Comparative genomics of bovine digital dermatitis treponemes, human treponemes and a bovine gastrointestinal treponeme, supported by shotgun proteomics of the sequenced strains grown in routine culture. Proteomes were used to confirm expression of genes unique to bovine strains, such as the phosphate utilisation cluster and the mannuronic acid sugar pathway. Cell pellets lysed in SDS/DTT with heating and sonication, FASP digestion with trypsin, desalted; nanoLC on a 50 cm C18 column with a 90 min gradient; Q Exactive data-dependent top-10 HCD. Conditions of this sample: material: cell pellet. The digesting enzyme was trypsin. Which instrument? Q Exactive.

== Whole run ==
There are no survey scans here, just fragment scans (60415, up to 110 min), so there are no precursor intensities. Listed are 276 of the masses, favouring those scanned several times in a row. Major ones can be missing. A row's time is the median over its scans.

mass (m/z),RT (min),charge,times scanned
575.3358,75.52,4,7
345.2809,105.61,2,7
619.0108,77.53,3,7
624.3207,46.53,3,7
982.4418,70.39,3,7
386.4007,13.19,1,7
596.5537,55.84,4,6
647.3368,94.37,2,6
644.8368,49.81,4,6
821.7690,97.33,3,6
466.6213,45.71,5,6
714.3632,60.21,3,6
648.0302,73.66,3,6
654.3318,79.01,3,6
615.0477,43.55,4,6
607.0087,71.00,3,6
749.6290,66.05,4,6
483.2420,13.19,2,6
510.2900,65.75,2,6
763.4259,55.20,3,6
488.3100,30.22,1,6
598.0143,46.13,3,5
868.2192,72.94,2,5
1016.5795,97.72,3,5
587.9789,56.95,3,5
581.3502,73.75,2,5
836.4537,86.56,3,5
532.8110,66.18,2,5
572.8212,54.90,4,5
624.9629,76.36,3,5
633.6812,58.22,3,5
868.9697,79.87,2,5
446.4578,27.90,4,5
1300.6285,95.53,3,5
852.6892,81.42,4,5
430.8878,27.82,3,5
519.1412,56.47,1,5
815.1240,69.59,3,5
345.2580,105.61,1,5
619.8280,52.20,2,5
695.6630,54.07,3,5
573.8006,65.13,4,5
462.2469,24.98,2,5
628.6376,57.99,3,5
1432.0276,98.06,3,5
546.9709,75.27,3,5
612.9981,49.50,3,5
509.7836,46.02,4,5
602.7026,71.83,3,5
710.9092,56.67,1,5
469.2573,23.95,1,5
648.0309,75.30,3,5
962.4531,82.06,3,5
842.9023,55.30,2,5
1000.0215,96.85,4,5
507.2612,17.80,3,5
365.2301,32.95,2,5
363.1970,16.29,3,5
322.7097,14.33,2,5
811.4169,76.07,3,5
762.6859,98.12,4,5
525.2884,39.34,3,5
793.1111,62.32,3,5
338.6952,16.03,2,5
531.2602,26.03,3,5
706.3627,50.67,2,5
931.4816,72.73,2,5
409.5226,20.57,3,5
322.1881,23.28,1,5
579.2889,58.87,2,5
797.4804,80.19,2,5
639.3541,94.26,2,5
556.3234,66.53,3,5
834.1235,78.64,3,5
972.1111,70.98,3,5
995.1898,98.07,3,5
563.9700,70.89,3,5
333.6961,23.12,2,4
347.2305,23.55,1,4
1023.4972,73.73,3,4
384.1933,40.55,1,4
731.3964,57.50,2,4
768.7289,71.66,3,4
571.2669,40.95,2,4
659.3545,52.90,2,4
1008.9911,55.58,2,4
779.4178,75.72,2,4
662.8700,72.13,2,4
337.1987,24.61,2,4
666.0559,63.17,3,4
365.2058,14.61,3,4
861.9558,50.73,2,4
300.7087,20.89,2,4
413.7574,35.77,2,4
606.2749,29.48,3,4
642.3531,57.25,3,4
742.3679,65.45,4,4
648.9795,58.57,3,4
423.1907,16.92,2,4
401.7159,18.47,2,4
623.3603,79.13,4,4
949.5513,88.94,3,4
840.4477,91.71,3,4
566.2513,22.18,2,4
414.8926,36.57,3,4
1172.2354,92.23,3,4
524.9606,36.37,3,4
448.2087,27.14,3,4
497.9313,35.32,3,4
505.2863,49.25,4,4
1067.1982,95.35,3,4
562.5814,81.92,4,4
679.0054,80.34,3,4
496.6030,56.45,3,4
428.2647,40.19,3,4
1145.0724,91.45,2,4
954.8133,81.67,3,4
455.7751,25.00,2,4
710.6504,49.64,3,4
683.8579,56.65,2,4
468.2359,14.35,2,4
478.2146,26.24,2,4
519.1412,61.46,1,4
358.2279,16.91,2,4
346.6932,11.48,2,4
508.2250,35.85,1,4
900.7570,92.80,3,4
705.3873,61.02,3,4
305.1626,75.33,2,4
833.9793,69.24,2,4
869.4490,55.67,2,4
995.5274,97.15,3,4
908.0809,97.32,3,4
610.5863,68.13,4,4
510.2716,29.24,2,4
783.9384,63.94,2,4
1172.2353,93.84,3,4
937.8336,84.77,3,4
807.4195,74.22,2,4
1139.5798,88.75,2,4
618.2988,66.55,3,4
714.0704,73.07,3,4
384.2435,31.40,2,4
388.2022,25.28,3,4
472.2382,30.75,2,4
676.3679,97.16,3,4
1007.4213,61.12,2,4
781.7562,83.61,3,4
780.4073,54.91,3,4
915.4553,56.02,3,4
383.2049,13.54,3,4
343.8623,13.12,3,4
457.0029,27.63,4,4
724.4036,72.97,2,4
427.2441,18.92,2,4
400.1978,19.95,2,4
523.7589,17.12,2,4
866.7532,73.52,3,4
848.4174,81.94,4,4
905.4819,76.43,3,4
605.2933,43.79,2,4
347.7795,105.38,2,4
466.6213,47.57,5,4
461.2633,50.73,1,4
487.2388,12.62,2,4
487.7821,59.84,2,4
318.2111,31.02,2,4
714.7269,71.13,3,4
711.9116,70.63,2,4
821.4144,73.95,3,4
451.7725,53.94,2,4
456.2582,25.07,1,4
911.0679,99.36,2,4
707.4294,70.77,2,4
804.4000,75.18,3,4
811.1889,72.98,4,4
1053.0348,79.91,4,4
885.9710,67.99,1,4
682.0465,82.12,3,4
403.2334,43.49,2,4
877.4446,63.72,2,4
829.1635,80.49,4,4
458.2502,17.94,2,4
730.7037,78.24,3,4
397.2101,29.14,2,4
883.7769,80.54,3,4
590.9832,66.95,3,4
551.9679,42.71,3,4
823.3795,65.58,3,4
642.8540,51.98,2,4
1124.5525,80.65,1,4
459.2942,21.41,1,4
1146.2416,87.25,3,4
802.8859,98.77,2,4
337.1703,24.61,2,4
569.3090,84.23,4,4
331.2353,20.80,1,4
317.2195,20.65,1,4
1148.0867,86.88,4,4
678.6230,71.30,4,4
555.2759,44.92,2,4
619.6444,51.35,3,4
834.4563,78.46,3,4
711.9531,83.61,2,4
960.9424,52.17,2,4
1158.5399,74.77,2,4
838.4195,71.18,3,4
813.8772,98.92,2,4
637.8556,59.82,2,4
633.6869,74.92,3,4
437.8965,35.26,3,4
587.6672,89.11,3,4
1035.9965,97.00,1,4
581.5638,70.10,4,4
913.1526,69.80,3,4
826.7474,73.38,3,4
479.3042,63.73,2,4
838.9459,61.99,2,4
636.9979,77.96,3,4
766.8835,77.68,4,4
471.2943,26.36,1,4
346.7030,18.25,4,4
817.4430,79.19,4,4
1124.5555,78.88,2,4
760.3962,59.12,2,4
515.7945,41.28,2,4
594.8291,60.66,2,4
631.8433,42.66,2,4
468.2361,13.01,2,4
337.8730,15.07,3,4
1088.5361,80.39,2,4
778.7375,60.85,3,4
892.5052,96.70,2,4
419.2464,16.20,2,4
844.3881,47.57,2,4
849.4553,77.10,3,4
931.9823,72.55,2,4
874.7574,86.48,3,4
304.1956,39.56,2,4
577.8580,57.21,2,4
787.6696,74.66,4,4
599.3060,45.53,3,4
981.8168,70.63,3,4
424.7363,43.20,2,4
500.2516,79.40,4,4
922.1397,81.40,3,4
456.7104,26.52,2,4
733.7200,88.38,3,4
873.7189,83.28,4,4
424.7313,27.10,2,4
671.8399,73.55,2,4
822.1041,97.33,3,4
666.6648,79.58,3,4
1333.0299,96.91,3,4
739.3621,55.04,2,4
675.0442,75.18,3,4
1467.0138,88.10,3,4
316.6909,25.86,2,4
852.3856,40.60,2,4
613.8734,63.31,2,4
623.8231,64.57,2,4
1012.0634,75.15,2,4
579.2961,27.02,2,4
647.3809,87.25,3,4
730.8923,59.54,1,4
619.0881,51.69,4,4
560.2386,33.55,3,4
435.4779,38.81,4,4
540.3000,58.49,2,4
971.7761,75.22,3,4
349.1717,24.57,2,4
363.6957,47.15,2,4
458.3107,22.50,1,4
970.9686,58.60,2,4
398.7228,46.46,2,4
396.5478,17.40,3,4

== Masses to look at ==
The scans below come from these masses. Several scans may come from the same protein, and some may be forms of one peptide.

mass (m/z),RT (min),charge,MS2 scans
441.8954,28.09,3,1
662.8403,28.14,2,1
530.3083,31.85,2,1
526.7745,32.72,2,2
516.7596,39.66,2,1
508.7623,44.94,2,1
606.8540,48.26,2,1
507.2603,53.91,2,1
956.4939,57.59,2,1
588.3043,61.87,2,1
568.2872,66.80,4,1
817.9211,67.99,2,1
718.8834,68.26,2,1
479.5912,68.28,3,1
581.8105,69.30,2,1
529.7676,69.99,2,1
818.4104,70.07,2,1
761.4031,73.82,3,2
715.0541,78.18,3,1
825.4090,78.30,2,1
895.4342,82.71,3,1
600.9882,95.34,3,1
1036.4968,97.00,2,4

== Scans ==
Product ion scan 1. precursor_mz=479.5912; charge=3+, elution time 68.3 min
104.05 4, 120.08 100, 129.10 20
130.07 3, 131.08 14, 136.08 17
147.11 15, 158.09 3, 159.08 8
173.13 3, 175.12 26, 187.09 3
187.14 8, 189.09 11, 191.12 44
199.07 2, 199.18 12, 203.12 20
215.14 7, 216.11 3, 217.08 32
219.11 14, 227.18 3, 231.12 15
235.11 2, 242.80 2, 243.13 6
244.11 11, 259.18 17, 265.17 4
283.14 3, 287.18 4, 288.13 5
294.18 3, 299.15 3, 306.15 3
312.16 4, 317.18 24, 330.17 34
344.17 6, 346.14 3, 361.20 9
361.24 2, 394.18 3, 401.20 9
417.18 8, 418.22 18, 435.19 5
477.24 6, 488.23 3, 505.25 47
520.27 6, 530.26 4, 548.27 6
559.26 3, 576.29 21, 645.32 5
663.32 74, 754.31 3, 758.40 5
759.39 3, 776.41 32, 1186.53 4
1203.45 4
Peaks accounted for:
- 175.12: y1
- 361.20: y2
- 418.22: y3
- 505.25: y4
- 576.29: y5
- 663.32: y6
- 776.41: y7
- 219.11: b2
- 306.15: b3
- 435.19: b4
- 548.27: b5
- 158.09: y1-17
- 344.17: y2-17
- 488.23: y4-17
- 559.26: y5-17
- 645.32: y6-18
- 758.40: y7-18
- 759.39: y7-17
- 288.13: b3-18
- 417.18: b4-18
- 530.26: b5-18
- 191.12: a2
- 520.27: a5
- 131.08: SA-28 internal
- 159.08: SA internal
- 189.09: SE-28 internal
- 199.07: SE-18 internal
- 199.18: LI-28 internal
- 215.14: EL-28 internal
- 216.11: GW-28 internal
- 217.08: SE internal
- 227.18: LI internal
- 235.11: FS internal
- 243.13: EL internal
- 244.11: GW internal
- 312.16: SEL-18 internal
- 330.17: SEL internal
- 477.24: FSEL internal
- 120.08: immonium F
Top hit: AFSELILSASGWR
Chance of being right: 0.99
Could also be: -

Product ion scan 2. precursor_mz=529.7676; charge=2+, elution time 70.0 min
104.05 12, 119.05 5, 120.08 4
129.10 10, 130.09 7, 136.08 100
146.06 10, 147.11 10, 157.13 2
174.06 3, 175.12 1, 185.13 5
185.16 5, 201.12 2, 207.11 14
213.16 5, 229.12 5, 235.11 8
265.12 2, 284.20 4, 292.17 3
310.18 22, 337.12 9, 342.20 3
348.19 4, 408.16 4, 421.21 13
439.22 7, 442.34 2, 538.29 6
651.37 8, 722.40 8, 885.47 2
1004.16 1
Peaks accounted for:
- 147.11: y1
- 310.18: y2
- 439.22: y3
- 538.29: y4
- 651.37: y5
- 722.40: y6
- 885.47: y7
- 174.06: b1
- 337.12: b2
- 408.16: b3
- 129.10: y1-18
- 130.09: y1-17
- 292.17: y2-18
- 421.21: y3-18
- 146.06: a1
- 157.13: AL-28 internal
- 185.13: AL internal
- 185.16: LV-28 internal
- 201.12: VE-28 internal
- 207.11: YA-28 internal
- 213.16: LV internal
- 229.12: VE internal
- 235.11: YA internal
- 284.20: ALV internal
- 342.20: LVE internal
- 348.19: YAL internal
- 104.05: immonium M
- 136.08: immonium Y
Top hit: [Acetyl]-MYALVEYK
Chance of being right: 0.99
Could also be: -

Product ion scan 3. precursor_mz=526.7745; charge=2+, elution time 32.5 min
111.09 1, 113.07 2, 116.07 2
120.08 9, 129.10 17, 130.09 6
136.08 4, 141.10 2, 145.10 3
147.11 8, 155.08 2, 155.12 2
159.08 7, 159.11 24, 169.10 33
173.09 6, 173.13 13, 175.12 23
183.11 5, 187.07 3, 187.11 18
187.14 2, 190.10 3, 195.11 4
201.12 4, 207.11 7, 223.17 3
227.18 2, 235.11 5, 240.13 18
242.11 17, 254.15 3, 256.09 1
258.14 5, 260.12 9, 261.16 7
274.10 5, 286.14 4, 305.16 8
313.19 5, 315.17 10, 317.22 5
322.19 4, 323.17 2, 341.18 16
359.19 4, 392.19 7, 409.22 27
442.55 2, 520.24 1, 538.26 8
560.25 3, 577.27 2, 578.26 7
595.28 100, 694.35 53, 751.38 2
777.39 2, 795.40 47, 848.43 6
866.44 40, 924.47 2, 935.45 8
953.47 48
Peaks accounted for:
- 175.12: y1
- 322.19: y2
- 409.22: y3
- 538.26: y4
- 595.28: y5
- 694.35: y6
- 795.40: y7
- 866.44: y8
- 953.47: y9
- 187.11: b2
- 258.14: b3
- 359.19: b4
- 305.16: y2-17
- 392.19: y3-17
- 577.27: y5-18
- 578.26: y5-17
- 777.39: y7-18
- 848.43: y8-18
- 935.45: y9-18
- 169.10: b2-18
- 240.13: b3-18
- 341.18: b4-18
- 159.11: a2
- 145.10: AT-28 internal
- 155.08: AT-18 internal
- 159.08: SA internal
- 173.09: AT internal
- 173.13: TV-28 internal
- 183.11: TV-18 internal
- 187.07: GE internal
- 201.12: TV internal
- 207.11: SF-28 internal
- 235.11: SF internal
- 242.11: SAT-18 internal
- 256.09: GES-18 internal
- 260.12: SAT internal
- 274.10: GES internal
- 286.14: VGE internal
- 120.08: immonium F
Top hit: VSATVGESFR
Chance of being right: 0.99
Could also be: -

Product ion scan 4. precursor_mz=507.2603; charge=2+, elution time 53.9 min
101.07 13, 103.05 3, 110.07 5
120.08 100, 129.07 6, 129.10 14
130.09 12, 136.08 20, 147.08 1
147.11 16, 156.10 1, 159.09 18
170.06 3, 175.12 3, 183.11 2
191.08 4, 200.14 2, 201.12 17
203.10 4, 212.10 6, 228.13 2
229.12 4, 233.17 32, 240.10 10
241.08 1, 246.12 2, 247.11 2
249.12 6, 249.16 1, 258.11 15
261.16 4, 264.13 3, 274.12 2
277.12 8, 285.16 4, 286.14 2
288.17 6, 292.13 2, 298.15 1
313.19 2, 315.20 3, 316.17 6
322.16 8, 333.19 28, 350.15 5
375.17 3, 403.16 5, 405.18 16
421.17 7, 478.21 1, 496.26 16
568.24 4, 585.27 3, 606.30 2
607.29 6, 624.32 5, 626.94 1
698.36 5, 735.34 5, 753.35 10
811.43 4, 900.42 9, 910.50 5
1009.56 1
Peaks accounted for:
- 147.11: y1
- 333.19: y2
- 496.26: y3
- 624.32: y4
- 753.35: y5
- 900.42: y6
- 261.16: b2
- 129.10: y1-18
- 130.09: y1-17
- 316.17: y2-17
- 606.30: y4-18
- 607.29: y4-17
- 735.34: y5-18
- 233.17: a2
- 240.10: EQ-18 internal
- 249.12: FE-28 internal
- 258.11: EQ internal
- 264.13: QY-28 internal
- 277.12: FE internal
- 292.13: QY internal
- 322.16: YW-28 internal
- 350.15: YW internal
- 403.16: EQY-18 internal
- 405.18: FEQ internal
- 421.17: EQY internal
- 478.21: QYW internal
- 568.24: FEQY internal
- 101.07: immonium Q
- 120.08: immonium F
- 136.08: immonium Y
- 159.09: immonium W
Top hit: LFEQYWK
Chance of being right: 0.99
Could also be: -

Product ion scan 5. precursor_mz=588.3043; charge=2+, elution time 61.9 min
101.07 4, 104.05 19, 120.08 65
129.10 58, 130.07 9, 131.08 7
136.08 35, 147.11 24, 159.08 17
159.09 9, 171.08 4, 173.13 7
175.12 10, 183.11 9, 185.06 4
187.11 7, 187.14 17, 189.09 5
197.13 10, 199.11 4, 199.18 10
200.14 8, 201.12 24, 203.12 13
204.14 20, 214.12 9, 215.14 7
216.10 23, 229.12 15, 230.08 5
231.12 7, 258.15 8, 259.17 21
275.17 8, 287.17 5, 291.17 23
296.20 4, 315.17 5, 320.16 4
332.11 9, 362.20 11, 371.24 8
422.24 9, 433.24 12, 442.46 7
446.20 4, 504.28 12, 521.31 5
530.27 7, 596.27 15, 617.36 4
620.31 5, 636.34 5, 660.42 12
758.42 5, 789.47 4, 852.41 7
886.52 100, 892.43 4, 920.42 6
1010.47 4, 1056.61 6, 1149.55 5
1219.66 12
Peaks accounted for:
- 147.11: y1
- 275.17: y2
- 422.24: y3
- 521.31: y4
- 636.34: y5
- 852.41: y7
- 129.10: y1-18
- 258.15: y2-17
- 504.28: y4-17
- 197.13: a2
- 296.20: a3
- 101.07: immonium Q
- 120.08: immonium F
Top hit: [Gln->pyro-Glu]-QLVSEDVFQK
Chance of being right: 0.99
Could also be: -
Looks chimeric with: TGGVMVYGIPEFRLPK, 3+, precursor 588.66. Ions: b2 159.08, b3 216.10, b4 315.17, b5 446.20, y5 660.42, y7 886.52

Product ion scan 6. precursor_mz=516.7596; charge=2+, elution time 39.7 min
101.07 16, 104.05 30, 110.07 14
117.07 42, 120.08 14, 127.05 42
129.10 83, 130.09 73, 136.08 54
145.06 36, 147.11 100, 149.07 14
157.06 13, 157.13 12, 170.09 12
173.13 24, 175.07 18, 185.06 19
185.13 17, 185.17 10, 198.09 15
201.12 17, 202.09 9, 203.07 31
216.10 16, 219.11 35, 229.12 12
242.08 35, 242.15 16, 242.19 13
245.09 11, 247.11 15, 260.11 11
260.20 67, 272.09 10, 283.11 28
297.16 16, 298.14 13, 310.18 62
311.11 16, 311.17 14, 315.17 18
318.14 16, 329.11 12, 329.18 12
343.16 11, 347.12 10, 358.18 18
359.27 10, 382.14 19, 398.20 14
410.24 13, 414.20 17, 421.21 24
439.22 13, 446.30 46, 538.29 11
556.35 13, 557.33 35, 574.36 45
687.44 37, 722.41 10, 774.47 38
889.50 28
Compared with scan 2, this peptide measures about 26.02 Da lighter. Recurring here: that scan's y1, y2, y3, y4 and y6. Shifted by that mass: scan 2's b2 to 311.11, b3 to 382.14.
Peaks accounted for:
- 147.11: y1
- 310.18: y2
- 439.22: y3
- 538.29: y4
- 722.41: y6
- 311.11: b2
- 382.14: b3
- 129.10: y1-18
- 130.09: y1-17
- 421.21: y3-18
- 247.11: b2-64
- 318.14: b3-64
- 283.11: a2
- 104.05: immonium M
- 136.08: immonium Y
Top hit: M[Oxidation]YALVEYK
Chance of being right: 0.99
Could also be: -
Looks chimeric with: GSDSLQSVLK, 2+, precursor 517.28. Ions: b2 145.06, y2 260.20, b4 347.12, y3 359.27, y4 446.30, y5 574.36, y6 687.44, y7 774.47, y8 889.50

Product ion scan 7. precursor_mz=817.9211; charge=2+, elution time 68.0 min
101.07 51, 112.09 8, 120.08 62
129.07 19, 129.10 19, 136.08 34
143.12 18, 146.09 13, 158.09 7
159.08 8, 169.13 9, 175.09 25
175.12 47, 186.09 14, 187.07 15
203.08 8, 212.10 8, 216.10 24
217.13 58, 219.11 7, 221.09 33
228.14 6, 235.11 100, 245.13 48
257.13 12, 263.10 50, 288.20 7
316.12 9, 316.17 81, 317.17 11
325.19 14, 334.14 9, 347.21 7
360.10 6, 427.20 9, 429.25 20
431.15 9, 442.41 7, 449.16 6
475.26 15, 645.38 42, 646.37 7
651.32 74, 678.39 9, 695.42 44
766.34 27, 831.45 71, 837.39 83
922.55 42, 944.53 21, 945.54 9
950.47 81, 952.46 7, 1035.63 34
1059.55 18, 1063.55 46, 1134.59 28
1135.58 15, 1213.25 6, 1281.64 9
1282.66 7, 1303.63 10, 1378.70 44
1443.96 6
Peaks accounted for:
- 175.12: y1
- 651.32: y6
- 766.34: y7
- 837.39: y8
- 950.47: y9
- 1063.55: y10
- 1134.59: y11
- 1378.70: y13
- 129.07: b2
- 257.13: b3
- 158.09: y1-17
- 316.17: y3-17
- 101.07: a2
- 159.08: SA internal
- 186.09: GQ internal
- 187.07: AD internal
- 216.10: GSA internal
- 217.13: PF-28 internal
- 219.11: FA internal
- 235.11: DF-28 internal
- 245.13: PF internal
- 263.10: DF internal
- 334.14: ADF internal
- 429.25: PFAL internal
- 112.09: immonium R-17
- 120.08: immonium F
Top hit: AGQPFALLADFNGSAR
Chance of being right: 0.99
Could also be: -

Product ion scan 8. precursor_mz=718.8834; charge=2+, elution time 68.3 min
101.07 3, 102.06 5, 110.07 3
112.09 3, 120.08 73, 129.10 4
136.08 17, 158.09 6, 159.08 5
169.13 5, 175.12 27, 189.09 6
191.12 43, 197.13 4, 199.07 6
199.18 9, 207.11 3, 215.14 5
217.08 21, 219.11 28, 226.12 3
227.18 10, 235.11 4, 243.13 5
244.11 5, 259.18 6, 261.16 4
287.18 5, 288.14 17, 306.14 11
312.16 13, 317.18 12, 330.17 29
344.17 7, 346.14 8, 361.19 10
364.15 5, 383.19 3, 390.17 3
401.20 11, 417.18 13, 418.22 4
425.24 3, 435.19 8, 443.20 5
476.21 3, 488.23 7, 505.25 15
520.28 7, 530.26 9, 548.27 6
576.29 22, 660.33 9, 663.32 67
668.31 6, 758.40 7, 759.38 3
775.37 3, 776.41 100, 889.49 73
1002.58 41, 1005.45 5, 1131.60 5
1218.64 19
The same neutral mass as scan 1, at another charge and at about the same time. Recurring here: that scan's b4, b5, y1, y3, y4, y5, y6 and y7.
Peaks accounted for:
- 175.12: y1
- 418.22: y3
- 505.25: y4
- 576.29: y5
- 663.32: y6
- 776.41: y7
- 889.49: y8
- 1002.58: y9
- 1131.60: y10
- 1218.64: y11
- 219.11: b2
- 306.14: b3
- 435.19: b4
- 548.27: b5
- 158.09: y1-17
- 344.17: y2-17
- 401.20: y3-17
- 488.23: y4-17
- 758.40: y7-18
- 759.38: y7-17
- 288.14: b3-18
- 417.18: b4-18
- 530.26: b5-18
- 191.12: a2
- 520.28: a5
- 159.08: SA internal
- 189.09: SE-28 internal
- 199.07: SE-18 internal
- 199.18: LI-28 internal
- 207.11: FS-28 internal
- 215.14: EL-28 internal
- 217.08: SE internal
- 227.18: LI internal
- 235.11: FS internal
- 243.13: EL internal
- 244.11: GW internal
- 312.16: SEL-18 internal
- 330.17: SEL internal
- 346.14: FSE-18 internal
- 364.15: FSE internal
- 102.06: immonium E
- 112.09: immonium R-17
- 120.08: immonium F
Top hit: AFSELILSASGWR
Chance of being right: 0.99
Could also be: -

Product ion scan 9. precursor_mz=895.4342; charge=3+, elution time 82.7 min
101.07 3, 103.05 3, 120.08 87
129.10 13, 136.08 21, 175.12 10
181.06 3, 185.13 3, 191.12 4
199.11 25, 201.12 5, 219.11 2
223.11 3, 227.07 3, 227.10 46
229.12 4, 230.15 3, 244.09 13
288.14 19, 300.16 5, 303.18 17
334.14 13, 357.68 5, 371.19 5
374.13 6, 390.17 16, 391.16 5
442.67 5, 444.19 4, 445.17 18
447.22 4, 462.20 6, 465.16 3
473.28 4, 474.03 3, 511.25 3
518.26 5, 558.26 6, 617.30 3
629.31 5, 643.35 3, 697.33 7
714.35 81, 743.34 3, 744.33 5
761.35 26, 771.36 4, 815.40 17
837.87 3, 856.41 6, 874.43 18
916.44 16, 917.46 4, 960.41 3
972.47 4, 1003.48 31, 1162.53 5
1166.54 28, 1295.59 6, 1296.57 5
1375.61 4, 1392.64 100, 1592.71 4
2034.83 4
Peaks accounted for:
- 175.12: y1
- 303.18: y2
- 617.30: y5
- 714.35: y6
- 357.68: y6(2+)
- 815.40: y7
- 916.44: y8
- 1003.48: y9
- 1166.54: y10
- 1295.59: y11
- 1392.64: y12
- 244.09: b2
- 391.16: b3
- 462.20: b4
- 761.35: b7
- 874.43: b8
- 697.33: y6-17
- 1375.61: y12-17
- 227.07: b2-17
- 374.13: b3-17
- 444.19: b4-18
- 445.17: b4-17
- 558.26: b5-17
- 743.34: b7-18
- 744.33: b7-17
- 856.41: b8-18
- 1162.53: b11-17
- 101.07: a1
- 185.13: AL internal
- 191.12: FA-28 internal
- 199.11: TP internal
- 201.12: SL internal
- 219.11: FA internal
- 227.10: PE internal
- 229.12: DI internal
- 300.16: LAD internal
- 334.14: DFA internal
- 371.19: ALAD internal
- 390.17: PEY internal
- 447.22: DFAL internal
- 120.08: immonium F
- 136.08: immonium Y
Top hit: QDFALADIFASLPEYSTTPANEQR
Chance of being right: 0.99
Could also be: -

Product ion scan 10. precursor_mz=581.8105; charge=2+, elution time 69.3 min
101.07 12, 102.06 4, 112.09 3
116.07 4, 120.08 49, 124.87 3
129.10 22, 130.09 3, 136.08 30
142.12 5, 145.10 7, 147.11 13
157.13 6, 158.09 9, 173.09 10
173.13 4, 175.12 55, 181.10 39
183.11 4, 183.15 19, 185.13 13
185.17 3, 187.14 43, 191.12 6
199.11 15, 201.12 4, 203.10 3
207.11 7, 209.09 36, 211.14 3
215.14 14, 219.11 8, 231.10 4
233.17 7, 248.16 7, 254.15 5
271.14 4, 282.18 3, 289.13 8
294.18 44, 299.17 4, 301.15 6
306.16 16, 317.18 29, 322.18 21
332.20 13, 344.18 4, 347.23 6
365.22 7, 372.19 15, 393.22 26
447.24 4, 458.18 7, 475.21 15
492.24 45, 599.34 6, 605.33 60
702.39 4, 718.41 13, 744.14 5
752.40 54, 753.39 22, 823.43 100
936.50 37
Peaks accounted for:
- 175.12: y1
- 306.16: y2
- 492.24: y3
- 605.33: y4
- 752.40: y5
- 823.43: y6
- 936.50: y7
- 158.09: y1-17
- 289.13: y2-17
- 475.21: y3-17
- 209.09: b2-18
- 322.18: b3-18
- 393.22: b4-18
- 102.06: a1
- 199.11: a2
- 157.13: IA-28 internal
- 183.15: PI-28 internal
- 185.13: IA internal
- 191.12: AF-28 internal
- 211.14: PI internal
- 219.11: AF internal
- 282.18: PIA internal
- 332.20: IAF internal
- 447.24: FIW internal
- 112.09: immonium R-17
- 120.08: immonium F
Top hit: EPIAFIWMR
Chance of being right: 0.99
Could also be: -

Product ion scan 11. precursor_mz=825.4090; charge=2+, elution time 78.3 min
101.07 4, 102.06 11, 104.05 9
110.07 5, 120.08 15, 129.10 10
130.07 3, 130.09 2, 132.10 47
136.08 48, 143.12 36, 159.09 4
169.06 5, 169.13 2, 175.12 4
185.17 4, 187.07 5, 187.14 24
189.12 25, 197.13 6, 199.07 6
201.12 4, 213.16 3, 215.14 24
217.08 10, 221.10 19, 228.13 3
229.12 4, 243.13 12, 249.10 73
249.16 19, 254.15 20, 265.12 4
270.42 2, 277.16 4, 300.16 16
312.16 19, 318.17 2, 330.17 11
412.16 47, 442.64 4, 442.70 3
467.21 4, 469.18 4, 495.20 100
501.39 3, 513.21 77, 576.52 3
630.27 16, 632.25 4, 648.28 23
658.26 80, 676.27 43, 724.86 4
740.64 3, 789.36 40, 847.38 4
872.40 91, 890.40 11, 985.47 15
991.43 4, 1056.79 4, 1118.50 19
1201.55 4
Peaks accounted for:
- 132.10: y1
- 189.12: y2
- 318.17: y3
- 249.10: b2
- 412.16: b3
- 513.21: b4
- 676.27: b5
- 789.36: b6
- 890.40: b7
- 300.16: y3-18
- 495.20: b4-18
- 658.26: b5-18
- 872.40: b7-18
- 985.47: b8-18
- 1201.55: b10-18
- 221.10: a2
- 648.28: a5
- 169.06: EG-18 internal
- 187.07: EG internal
- 187.14: LT-28 internal
- 197.13: LT-18 internal
- 199.07: DT-18 internal
- 201.12: ID-28 internal
- 215.14: LT internal
- 217.08: DT internal
- 229.12: ID internal
- 243.13: IE internal
- 249.16: YL-28 internal
- 265.12: YT internal
- 277.16: YL internal
- 312.16: TID-18 internal
- 330.17: TID internal
- 101.07: immonium Q
- 102.06: immonium E
- 110.07: immonium H
- 136.08: immonium Y
Top hit: [Gln->pyro-Glu]-QHYTYLTIDTIEGI
Chance of being right: 0.99
Could also be: -

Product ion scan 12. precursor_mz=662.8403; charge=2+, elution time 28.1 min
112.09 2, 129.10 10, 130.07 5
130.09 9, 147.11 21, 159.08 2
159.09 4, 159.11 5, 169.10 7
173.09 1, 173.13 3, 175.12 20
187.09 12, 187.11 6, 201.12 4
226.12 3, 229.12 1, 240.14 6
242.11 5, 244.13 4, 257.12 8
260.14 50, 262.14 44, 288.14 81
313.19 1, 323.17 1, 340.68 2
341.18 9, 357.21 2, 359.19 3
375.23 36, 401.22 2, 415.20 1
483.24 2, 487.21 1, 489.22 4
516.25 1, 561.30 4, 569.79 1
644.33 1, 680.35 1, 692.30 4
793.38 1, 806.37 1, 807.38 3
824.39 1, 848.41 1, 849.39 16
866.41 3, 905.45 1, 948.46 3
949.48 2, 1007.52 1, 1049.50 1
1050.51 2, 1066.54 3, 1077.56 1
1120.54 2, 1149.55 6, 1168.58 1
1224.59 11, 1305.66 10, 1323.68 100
Peaks accounted for:
- 175.12: y1
- 680.35: y5
- 866.41: y7
- 483.24: y8(2+)
- 1066.54: y9
- 1224.59: y11
- 187.11: b2
- 359.19: b4
- 644.33: b7
- 1149.55: b11
- 848.41: y7-18
- 849.39: y7-17
- 948.46: y8-17
- 1049.50: y9-17
- 1120.54: y10-17
- 169.10: b2-18
- 240.14: b3-18
- 341.18: b4-18
- 159.11: a2
- 112.09: immonium R-17
- 1050.51: y9-17 iso1
Top hit: VSATVGESFRDR isolated at M+1
Chance of being right: 0.99
Could also be: -

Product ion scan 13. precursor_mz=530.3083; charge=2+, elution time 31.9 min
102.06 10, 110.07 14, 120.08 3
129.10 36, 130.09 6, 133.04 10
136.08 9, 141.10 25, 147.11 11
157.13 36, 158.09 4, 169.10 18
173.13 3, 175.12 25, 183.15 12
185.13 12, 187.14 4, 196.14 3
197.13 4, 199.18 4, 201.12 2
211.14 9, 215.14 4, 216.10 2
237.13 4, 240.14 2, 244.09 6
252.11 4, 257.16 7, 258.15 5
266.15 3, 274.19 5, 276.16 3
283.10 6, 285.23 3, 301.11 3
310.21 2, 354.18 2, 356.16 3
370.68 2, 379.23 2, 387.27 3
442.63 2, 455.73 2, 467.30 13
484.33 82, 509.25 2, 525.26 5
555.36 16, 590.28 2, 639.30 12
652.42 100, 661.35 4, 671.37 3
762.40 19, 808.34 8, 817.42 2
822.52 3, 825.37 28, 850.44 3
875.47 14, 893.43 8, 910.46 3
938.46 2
Peaks accounted for:
- 147.11: y1
- 276.16: y2
- 661.35: y6
- 762.40: y7
- 185.13: b2
- 671.37: b7
- 129.10: y1-18
- 130.09: y1-17
- 258.15: y2-18
- 157.13: a2
- 102.06: immonium E
Top hit: AIITNGTIEK
Chance of being right: 0.99
Could also be: -

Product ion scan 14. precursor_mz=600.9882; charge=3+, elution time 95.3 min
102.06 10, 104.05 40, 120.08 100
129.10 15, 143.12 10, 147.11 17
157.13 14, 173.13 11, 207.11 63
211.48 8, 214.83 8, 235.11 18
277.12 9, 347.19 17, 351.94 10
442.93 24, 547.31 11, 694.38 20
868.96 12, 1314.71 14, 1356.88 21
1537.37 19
Peaks accounted for:
- 147.11: y1
- 347.19: y3
- 547.31: y5
- 694.38: y6
- 235.11: b2
- 129.10: y1-18
- 207.11: a2
- 277.12: FE internal
- 102.06: immonium E
- 120.08: immonium F
Top hit: SFFEAIGIELFSIAEK
Chance of being right: 0.90
Could also be: -

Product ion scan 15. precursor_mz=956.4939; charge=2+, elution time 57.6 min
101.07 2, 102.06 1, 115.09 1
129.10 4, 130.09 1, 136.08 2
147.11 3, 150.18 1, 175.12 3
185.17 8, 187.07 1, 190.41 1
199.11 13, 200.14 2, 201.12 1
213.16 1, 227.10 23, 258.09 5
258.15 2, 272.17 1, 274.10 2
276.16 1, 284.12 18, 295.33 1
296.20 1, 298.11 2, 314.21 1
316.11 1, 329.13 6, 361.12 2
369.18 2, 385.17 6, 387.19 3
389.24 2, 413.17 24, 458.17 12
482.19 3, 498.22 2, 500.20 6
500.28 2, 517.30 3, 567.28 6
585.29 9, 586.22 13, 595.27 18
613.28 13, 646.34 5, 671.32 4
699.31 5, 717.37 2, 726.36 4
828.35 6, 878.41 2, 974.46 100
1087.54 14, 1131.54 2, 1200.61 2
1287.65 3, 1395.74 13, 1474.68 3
Peaks accounted for:
- 147.11: y1
- 276.16: y2
- 389.24: y3
- 517.30: y4
- 646.34: y5
- 717.37: y6
- 974.46: y8
- 1087.54: y9
- 1200.61: y10
- 1287.65: y11
- 213.16: b2
- 129.10: y1-18
- 130.09: y1-17
- 258.15: y2-18
- 500.28: y4-17
- 185.17: a2
- 274.10: GES internal
- 284.12: PEG internal
- 296.20: SLI-18 internal
- 314.21: SLI internal
- 316.11: EGE internal
- 329.13: PC[Carbamidomethyl]A internal
- 361.12: C[Carbamidomethyl]AE internal
- 387.19: GESL internal
- 413.17: PEGE internal
- 458.17: PC[Carbamidomethyl]AE internal
- 500.20: PEGES internal
- 613.28: PEGESL internal
- 101.07: immonium Q
- 102.06: immonium E
Top hit: IVPEGESLIPC[Carbamidomethyl]AEQLEK
Chance of being right: 0.99
Could also be: -

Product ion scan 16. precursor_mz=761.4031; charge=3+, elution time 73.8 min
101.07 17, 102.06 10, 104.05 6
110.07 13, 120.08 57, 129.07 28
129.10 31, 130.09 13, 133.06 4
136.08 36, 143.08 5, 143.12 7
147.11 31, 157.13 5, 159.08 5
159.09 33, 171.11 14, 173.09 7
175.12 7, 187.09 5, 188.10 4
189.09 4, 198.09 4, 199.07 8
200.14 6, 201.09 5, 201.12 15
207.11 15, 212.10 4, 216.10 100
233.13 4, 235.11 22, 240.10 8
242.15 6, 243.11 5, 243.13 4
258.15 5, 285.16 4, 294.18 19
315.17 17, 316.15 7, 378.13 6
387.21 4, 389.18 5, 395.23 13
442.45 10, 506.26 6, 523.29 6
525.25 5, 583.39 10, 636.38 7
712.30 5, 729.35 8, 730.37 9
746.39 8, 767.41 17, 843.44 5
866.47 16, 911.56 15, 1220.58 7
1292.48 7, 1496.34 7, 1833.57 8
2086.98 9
Peaks accounted for:
- 147.11: y1
- 294.18: y2
- 395.23: y3
- 523.29: y4
- 636.38: y5
- 767.41: y6
- 866.47: y7
- 746.39: b8
- 129.10: y1-18
- 130.09: y1-17
- 506.26: y4-17
- 187.09: b2-18
- 729.35: b8-17
- 198.09: TGG-18 internal
- 216.10: TGG internal
- 258.15: SAV internal
- 285.16: GLN internal
- 315.17: TGGV internal
- 389.18: SAVM internal
- 101.07: immonium Q
- 102.06: immonium E
- 104.05: immonium M
- 120.08: immonium F
Top hit: FGLNTGGVLAAEQSAVMIQTFK
Chance of being right: 0.90
Could also be: -

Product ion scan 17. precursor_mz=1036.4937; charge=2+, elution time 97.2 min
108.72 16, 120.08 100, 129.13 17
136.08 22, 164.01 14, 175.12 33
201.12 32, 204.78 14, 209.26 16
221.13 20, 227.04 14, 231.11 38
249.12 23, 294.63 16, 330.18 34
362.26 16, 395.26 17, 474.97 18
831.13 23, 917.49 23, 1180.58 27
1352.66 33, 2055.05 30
Peaks accounted for: none
Top hit: not identified

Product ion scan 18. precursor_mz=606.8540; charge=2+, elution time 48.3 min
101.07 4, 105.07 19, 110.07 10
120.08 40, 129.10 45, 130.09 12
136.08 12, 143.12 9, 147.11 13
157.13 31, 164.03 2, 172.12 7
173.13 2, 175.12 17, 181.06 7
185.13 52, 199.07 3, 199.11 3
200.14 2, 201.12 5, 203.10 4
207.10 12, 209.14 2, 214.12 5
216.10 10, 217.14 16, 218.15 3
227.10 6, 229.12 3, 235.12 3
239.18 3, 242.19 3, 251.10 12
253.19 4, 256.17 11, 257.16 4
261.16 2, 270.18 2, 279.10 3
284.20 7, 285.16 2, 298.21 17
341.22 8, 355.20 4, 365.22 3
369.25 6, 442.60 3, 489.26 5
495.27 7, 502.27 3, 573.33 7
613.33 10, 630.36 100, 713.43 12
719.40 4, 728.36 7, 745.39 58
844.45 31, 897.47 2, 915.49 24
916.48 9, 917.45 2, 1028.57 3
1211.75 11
Peaks accounted for:
- 175.12: y1
- 573.33: y5
- 630.36: y6
- 745.39: y7
- 844.45: y8
- 915.49: y9
- 1028.57: y10
- 185.13: b2
- 298.21: b3
- 369.25: b4
- 613.33: y6-17
- 728.36: y7-17
- 897.47: y9-18
- 719.40: b8-18
- 157.13: a2
- 173.13: SL-28 internal
- 199.11: PT internal
- 201.12: SL internal
- 256.17: AIA internal
- 284.20: IAV internal
Top hit: LAIAVN[Deamidated]GPTSLR
Chance of being right: 0.99
Could also be: -

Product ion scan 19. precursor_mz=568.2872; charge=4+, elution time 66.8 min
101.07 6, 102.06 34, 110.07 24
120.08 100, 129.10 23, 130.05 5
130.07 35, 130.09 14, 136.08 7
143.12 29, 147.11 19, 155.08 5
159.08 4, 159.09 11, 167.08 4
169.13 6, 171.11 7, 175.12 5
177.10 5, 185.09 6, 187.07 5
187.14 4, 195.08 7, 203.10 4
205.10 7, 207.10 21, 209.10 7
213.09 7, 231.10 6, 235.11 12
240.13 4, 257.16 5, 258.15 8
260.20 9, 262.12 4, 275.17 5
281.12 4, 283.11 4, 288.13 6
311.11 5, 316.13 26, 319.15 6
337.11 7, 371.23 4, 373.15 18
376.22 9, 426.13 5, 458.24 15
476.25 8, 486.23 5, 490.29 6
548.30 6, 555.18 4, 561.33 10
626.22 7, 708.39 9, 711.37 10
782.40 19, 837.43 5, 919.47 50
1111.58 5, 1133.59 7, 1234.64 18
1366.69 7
Peaks accounted for:
- 147.11: y1
- 275.17: y2
- 376.22: y3
- 548.30: y5
- 782.40: y7
- 919.47: y8
- 1133.59: y10
- 1234.64: y11
- 187.07: b2
- 129.10: y1-18
- 130.09: y1-17
- 257.16: y2-18
- 258.15: y2-17
- 316.13: b3-18
- 373.15: b4-18
- 486.23: b5-18
- 102.06: a1
- 159.08: a2
- 143.12: GI-28 internal
- 171.11: GI internal
- 177.10: GF-28 internal
- 185.09: TT-18 internal
- 203.10: TT internal
- 205.10: GF internal
- 209.10: HA internal
- 213.09: ET-18 internal
- 231.10: ET internal
- 235.11: AY internal
- 262.12: GFG internal
- 101.07: immonium Q
- 110.07: immonium H
- 120.08: immonium F
- 136.08: immonium Y
Top hit: EGFGIETGLMTTIHAYTATQK isolated at M+1
Chance of being right: 0.90
Could also be: -

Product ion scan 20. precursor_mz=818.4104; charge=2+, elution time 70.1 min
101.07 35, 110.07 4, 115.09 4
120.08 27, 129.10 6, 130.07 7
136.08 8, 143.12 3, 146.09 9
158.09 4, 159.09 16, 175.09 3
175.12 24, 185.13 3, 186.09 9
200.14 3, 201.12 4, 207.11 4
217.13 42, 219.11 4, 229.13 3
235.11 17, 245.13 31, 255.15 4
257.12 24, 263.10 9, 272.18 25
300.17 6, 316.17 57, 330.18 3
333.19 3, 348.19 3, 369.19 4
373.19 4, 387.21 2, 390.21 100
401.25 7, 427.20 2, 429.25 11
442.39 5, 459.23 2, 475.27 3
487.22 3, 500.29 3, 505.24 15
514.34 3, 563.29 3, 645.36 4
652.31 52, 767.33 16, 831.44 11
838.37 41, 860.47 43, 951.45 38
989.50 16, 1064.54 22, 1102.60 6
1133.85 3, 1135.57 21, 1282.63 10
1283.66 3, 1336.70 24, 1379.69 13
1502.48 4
Compared with scan 7, the neutral mass is about 0.98 Da heavier. Shared peaks include scan 7's b3 and y1. Moved by the same mass: scan 7's y6 to 652.31, y7 to 767.33, y8 to 838.37, y9 to 951.45, y10 to 1064.54.
Peaks accounted for:
- 175.12: y1
- 333.19: y3
- 390.21: y4
- 505.24: y5
- 652.31: y6
- 767.33: y7
- 838.37: y8
- 951.45: y9
- 1064.54: y10
- 1135.57: y11
- 1282.63: y12
- 1379.69: y13
- 257.12: b3
- 158.09: y1-17
- 373.19: y4-17
- 487.22: y5-18
- 101.07: a2
- 229.13: a3
- 185.13: AL internal
- 186.09: GQ internal
- 217.13: PF-28 internal
- 219.11: FA internal
- 235.11: DF-28 internal
- 245.13: PF internal
- 263.10: DF internal
- 316.17: PFA internal
- 429.25: PFAL internal
- 120.08: immonium F
Top hit: AGQPFALLADFN[Deamidated]GSAR
Chance of being right: 0.99
Could also be: -

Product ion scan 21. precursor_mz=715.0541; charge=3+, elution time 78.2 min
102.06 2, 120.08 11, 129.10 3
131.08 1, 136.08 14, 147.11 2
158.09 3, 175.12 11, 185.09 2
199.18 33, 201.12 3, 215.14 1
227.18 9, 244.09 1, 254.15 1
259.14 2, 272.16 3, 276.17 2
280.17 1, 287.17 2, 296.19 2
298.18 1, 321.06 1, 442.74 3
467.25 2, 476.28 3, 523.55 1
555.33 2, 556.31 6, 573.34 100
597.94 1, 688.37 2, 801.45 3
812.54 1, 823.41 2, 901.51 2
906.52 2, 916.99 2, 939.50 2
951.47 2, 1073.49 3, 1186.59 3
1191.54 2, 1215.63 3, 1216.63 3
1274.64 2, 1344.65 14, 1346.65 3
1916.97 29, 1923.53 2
Peaks accounted for: none
Top hit: none found

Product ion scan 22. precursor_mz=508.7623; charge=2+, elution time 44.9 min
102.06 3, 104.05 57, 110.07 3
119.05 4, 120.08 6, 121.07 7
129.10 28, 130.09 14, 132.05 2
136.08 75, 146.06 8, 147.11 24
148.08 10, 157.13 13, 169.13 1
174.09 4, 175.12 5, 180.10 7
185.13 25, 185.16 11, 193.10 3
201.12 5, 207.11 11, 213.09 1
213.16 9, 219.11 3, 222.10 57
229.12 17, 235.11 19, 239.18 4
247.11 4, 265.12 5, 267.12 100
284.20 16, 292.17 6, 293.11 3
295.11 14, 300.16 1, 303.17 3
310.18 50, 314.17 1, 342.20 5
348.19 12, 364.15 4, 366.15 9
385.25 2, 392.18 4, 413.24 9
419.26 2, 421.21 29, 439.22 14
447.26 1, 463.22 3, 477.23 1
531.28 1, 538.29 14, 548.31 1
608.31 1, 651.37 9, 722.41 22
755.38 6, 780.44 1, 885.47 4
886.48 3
Relative to scan 6, this peptide measures about 15.99 Da lighter. Recurring here: scan 6's y1, y2, y3, y4 and y6. Moved by the same mass: scan 6's b2 to 295.11, b3 to 366.15.
Peaks accounted for:
- 147.11: y1
- 310.18: y2
- 439.22: y3
- 538.29: y4
- 651.37: y5
- 722.41: y6
- 885.47: y7
- 295.11: b2
- 366.15: b3
- 129.10: y1-18
- 130.09: y1-17
- 292.17: y2-18
- 421.21: y3-18
- 267.12: a2
- 157.13: AL-28 internal
- 185.13: AL internal
- 185.16: LV-28 internal
- 201.12: VE-28 internal
- 207.11: YA-28 internal
- 213.16: LV internal
- 229.12: VE internal
- 235.11: YA internal
- 265.12: EY-28 internal
- 284.20: ALV internal
- 293.11: EY internal
- 342.20: LVE internal
- 348.19: YAL internal
- 392.18: VEY internal
- 413.24: ALVE internal
- 447.26: YALV internal
- 102.06: immonium E
- 104.05: immonium M
- 136.08: immonium Y
Top hit: MYALVEYK
Chance of being right: 0.99
Could also be: -

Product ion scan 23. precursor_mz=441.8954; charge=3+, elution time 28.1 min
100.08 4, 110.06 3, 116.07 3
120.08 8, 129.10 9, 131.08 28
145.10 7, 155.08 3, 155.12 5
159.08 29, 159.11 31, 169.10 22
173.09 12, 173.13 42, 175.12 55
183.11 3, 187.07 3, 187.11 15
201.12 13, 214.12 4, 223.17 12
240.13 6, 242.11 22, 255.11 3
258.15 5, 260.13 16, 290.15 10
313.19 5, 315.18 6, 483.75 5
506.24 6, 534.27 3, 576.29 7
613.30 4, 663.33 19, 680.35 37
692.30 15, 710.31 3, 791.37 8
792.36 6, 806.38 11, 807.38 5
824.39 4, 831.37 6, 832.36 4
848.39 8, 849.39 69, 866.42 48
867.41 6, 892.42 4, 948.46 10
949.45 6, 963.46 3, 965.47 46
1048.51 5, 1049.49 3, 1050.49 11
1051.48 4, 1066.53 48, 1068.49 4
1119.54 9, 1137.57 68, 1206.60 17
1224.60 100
Against scan 3, the neutral mass is about 271.13 Da heavier. Shared peaks include scan 3's b2, b3 and y1. Shifted by that mass: that scan's y3 to 680.35 (y5 here), y5 to 866.42 (y7 here), y6 to 965.47 (y8 here), y7 to 1066.53 (y9 here), y8 to 1137.57 (y10 here).
Peaks accounted for:
- 175.12: y1
- 290.15: y2
- 680.35: y5
- 866.42: y7
- 965.47: y8
- 1066.53: y9
- 1137.57: y10
- 1224.60: y11
- 187.11: b2
- 258.15: b3
- 576.29: y4-17
- 663.33: y5-17
- 792.36: y6-17
- 848.39: y7-18
- 849.39: y7-17
- 948.46: y8-17
- 1048.51: y9-18
- 1206.60: y11-18
- 169.10: b2-18
- 240.13: b3-18
- 159.11: a2
- 131.08: SA-28 internal
- 145.10: AT-28 internal
- 155.08: AT-18 internal
- 159.08: SA internal
- 173.09: AT internal
- 173.13: TV-28 internal
- 183.11: TV-18 internal
- 187.07: GE internal
- 201.12: TV internal
- 242.11: SAT-18 internal
- 260.13: SAT internal
- 506.24: SFRD internal
- 120.08: immonium F
Top hit: VSATVGESFRDR
Chance of being right: 0.99
Could also be: -

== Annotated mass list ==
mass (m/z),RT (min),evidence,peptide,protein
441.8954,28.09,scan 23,VSATVGESFRDR,rplU
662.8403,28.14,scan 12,VSATVGESFRDR isolated at M+1,rplU
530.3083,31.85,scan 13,AIITNGTIEK,Phosphoglucomutase (A0AAE6IRY7)
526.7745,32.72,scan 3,VSATVGESFR,rplU
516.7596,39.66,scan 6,M[Oxidation]YALVEYK,rplU
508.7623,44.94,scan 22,MYALVEYK,rplU
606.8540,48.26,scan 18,LAIAVN[Deamidated]GPTSLR,Phosphoglucomutase (A0AAE6IRY7)
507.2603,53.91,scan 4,LFEQYWK,Phosphoglucomutase (A0AAE6IRY7)
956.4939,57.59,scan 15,IVPEGESLIPC[Carbamidomethyl]AEQLEK,Phosphoglucomutase (A0AAE6IRY7)
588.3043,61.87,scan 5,[Gln->pyro-Glu]-QLVSEDVFQK,Phosphoglucomutase (A0AAE6IRY7)
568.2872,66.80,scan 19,EGFGIETGLMTTIHAYTATQK isolated at M+1,gapA
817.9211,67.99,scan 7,AGQPFALLADFNGSAR,Phosphoglucomutase (A0AAE6IRY7)
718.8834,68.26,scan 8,AFSELILSASGWR,Phosphoglucomutase (A0AAE6IRY7)
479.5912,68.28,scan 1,AFSELILSASGWR,Phosphoglucomutase (A0AAE6IRY7)
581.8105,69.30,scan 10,EPIAFIWMR,Phosphoglucomutase (A0AAE6IRY7)
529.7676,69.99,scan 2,[Acetyl]-MYALVEYK,rplU
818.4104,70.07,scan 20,AGQPFALLADFN[Deamidated]GSAR,Phosphoglucomutase (A0AAE6IRY7)
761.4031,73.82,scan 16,FGLNTGGVLAAEQSAVMIQTFK,Phosphoglucomutase (A0AAE6IRY7)
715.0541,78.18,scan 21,unassigned,-
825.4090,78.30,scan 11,[Gln->pyro-Glu]-QHYTYLTIDTIEGI,rplU
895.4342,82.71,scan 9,QDFALADIFASLPEYSTTPANEQR,Phosphoglucomutase (A0AAE6IRY7)
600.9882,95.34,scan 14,SFFEAIGIELFSIAEK,Phosphoglucomutase (A0AAE6IRY7)
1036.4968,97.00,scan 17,unassigned,-

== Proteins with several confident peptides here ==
- Scans 1, 4, 5, 7, 8, 9, 10, 13, 14, 15, 16, 18 and 20: 11 peptides of Phosphoglucomutase (FUT82_03595, A0AAE6IRY7, Treponema phagedenis). These scans cover residues 8-17, 22-34, 145-166, 242-257, 264-279, 287-303, 375-386, 479-502, 522-528, 545-554 and 578-586 of its 626 residues.
- Scans 2, 3, 6, 11, 12, 22 and 23: 4 peptides of Large ribosomal subunit protein bL21 (rplU, A0A0B7GVC2, Treponema phagedenis). These scans cover residues 1-8, 59-70 and 91-104 of its 104 residues.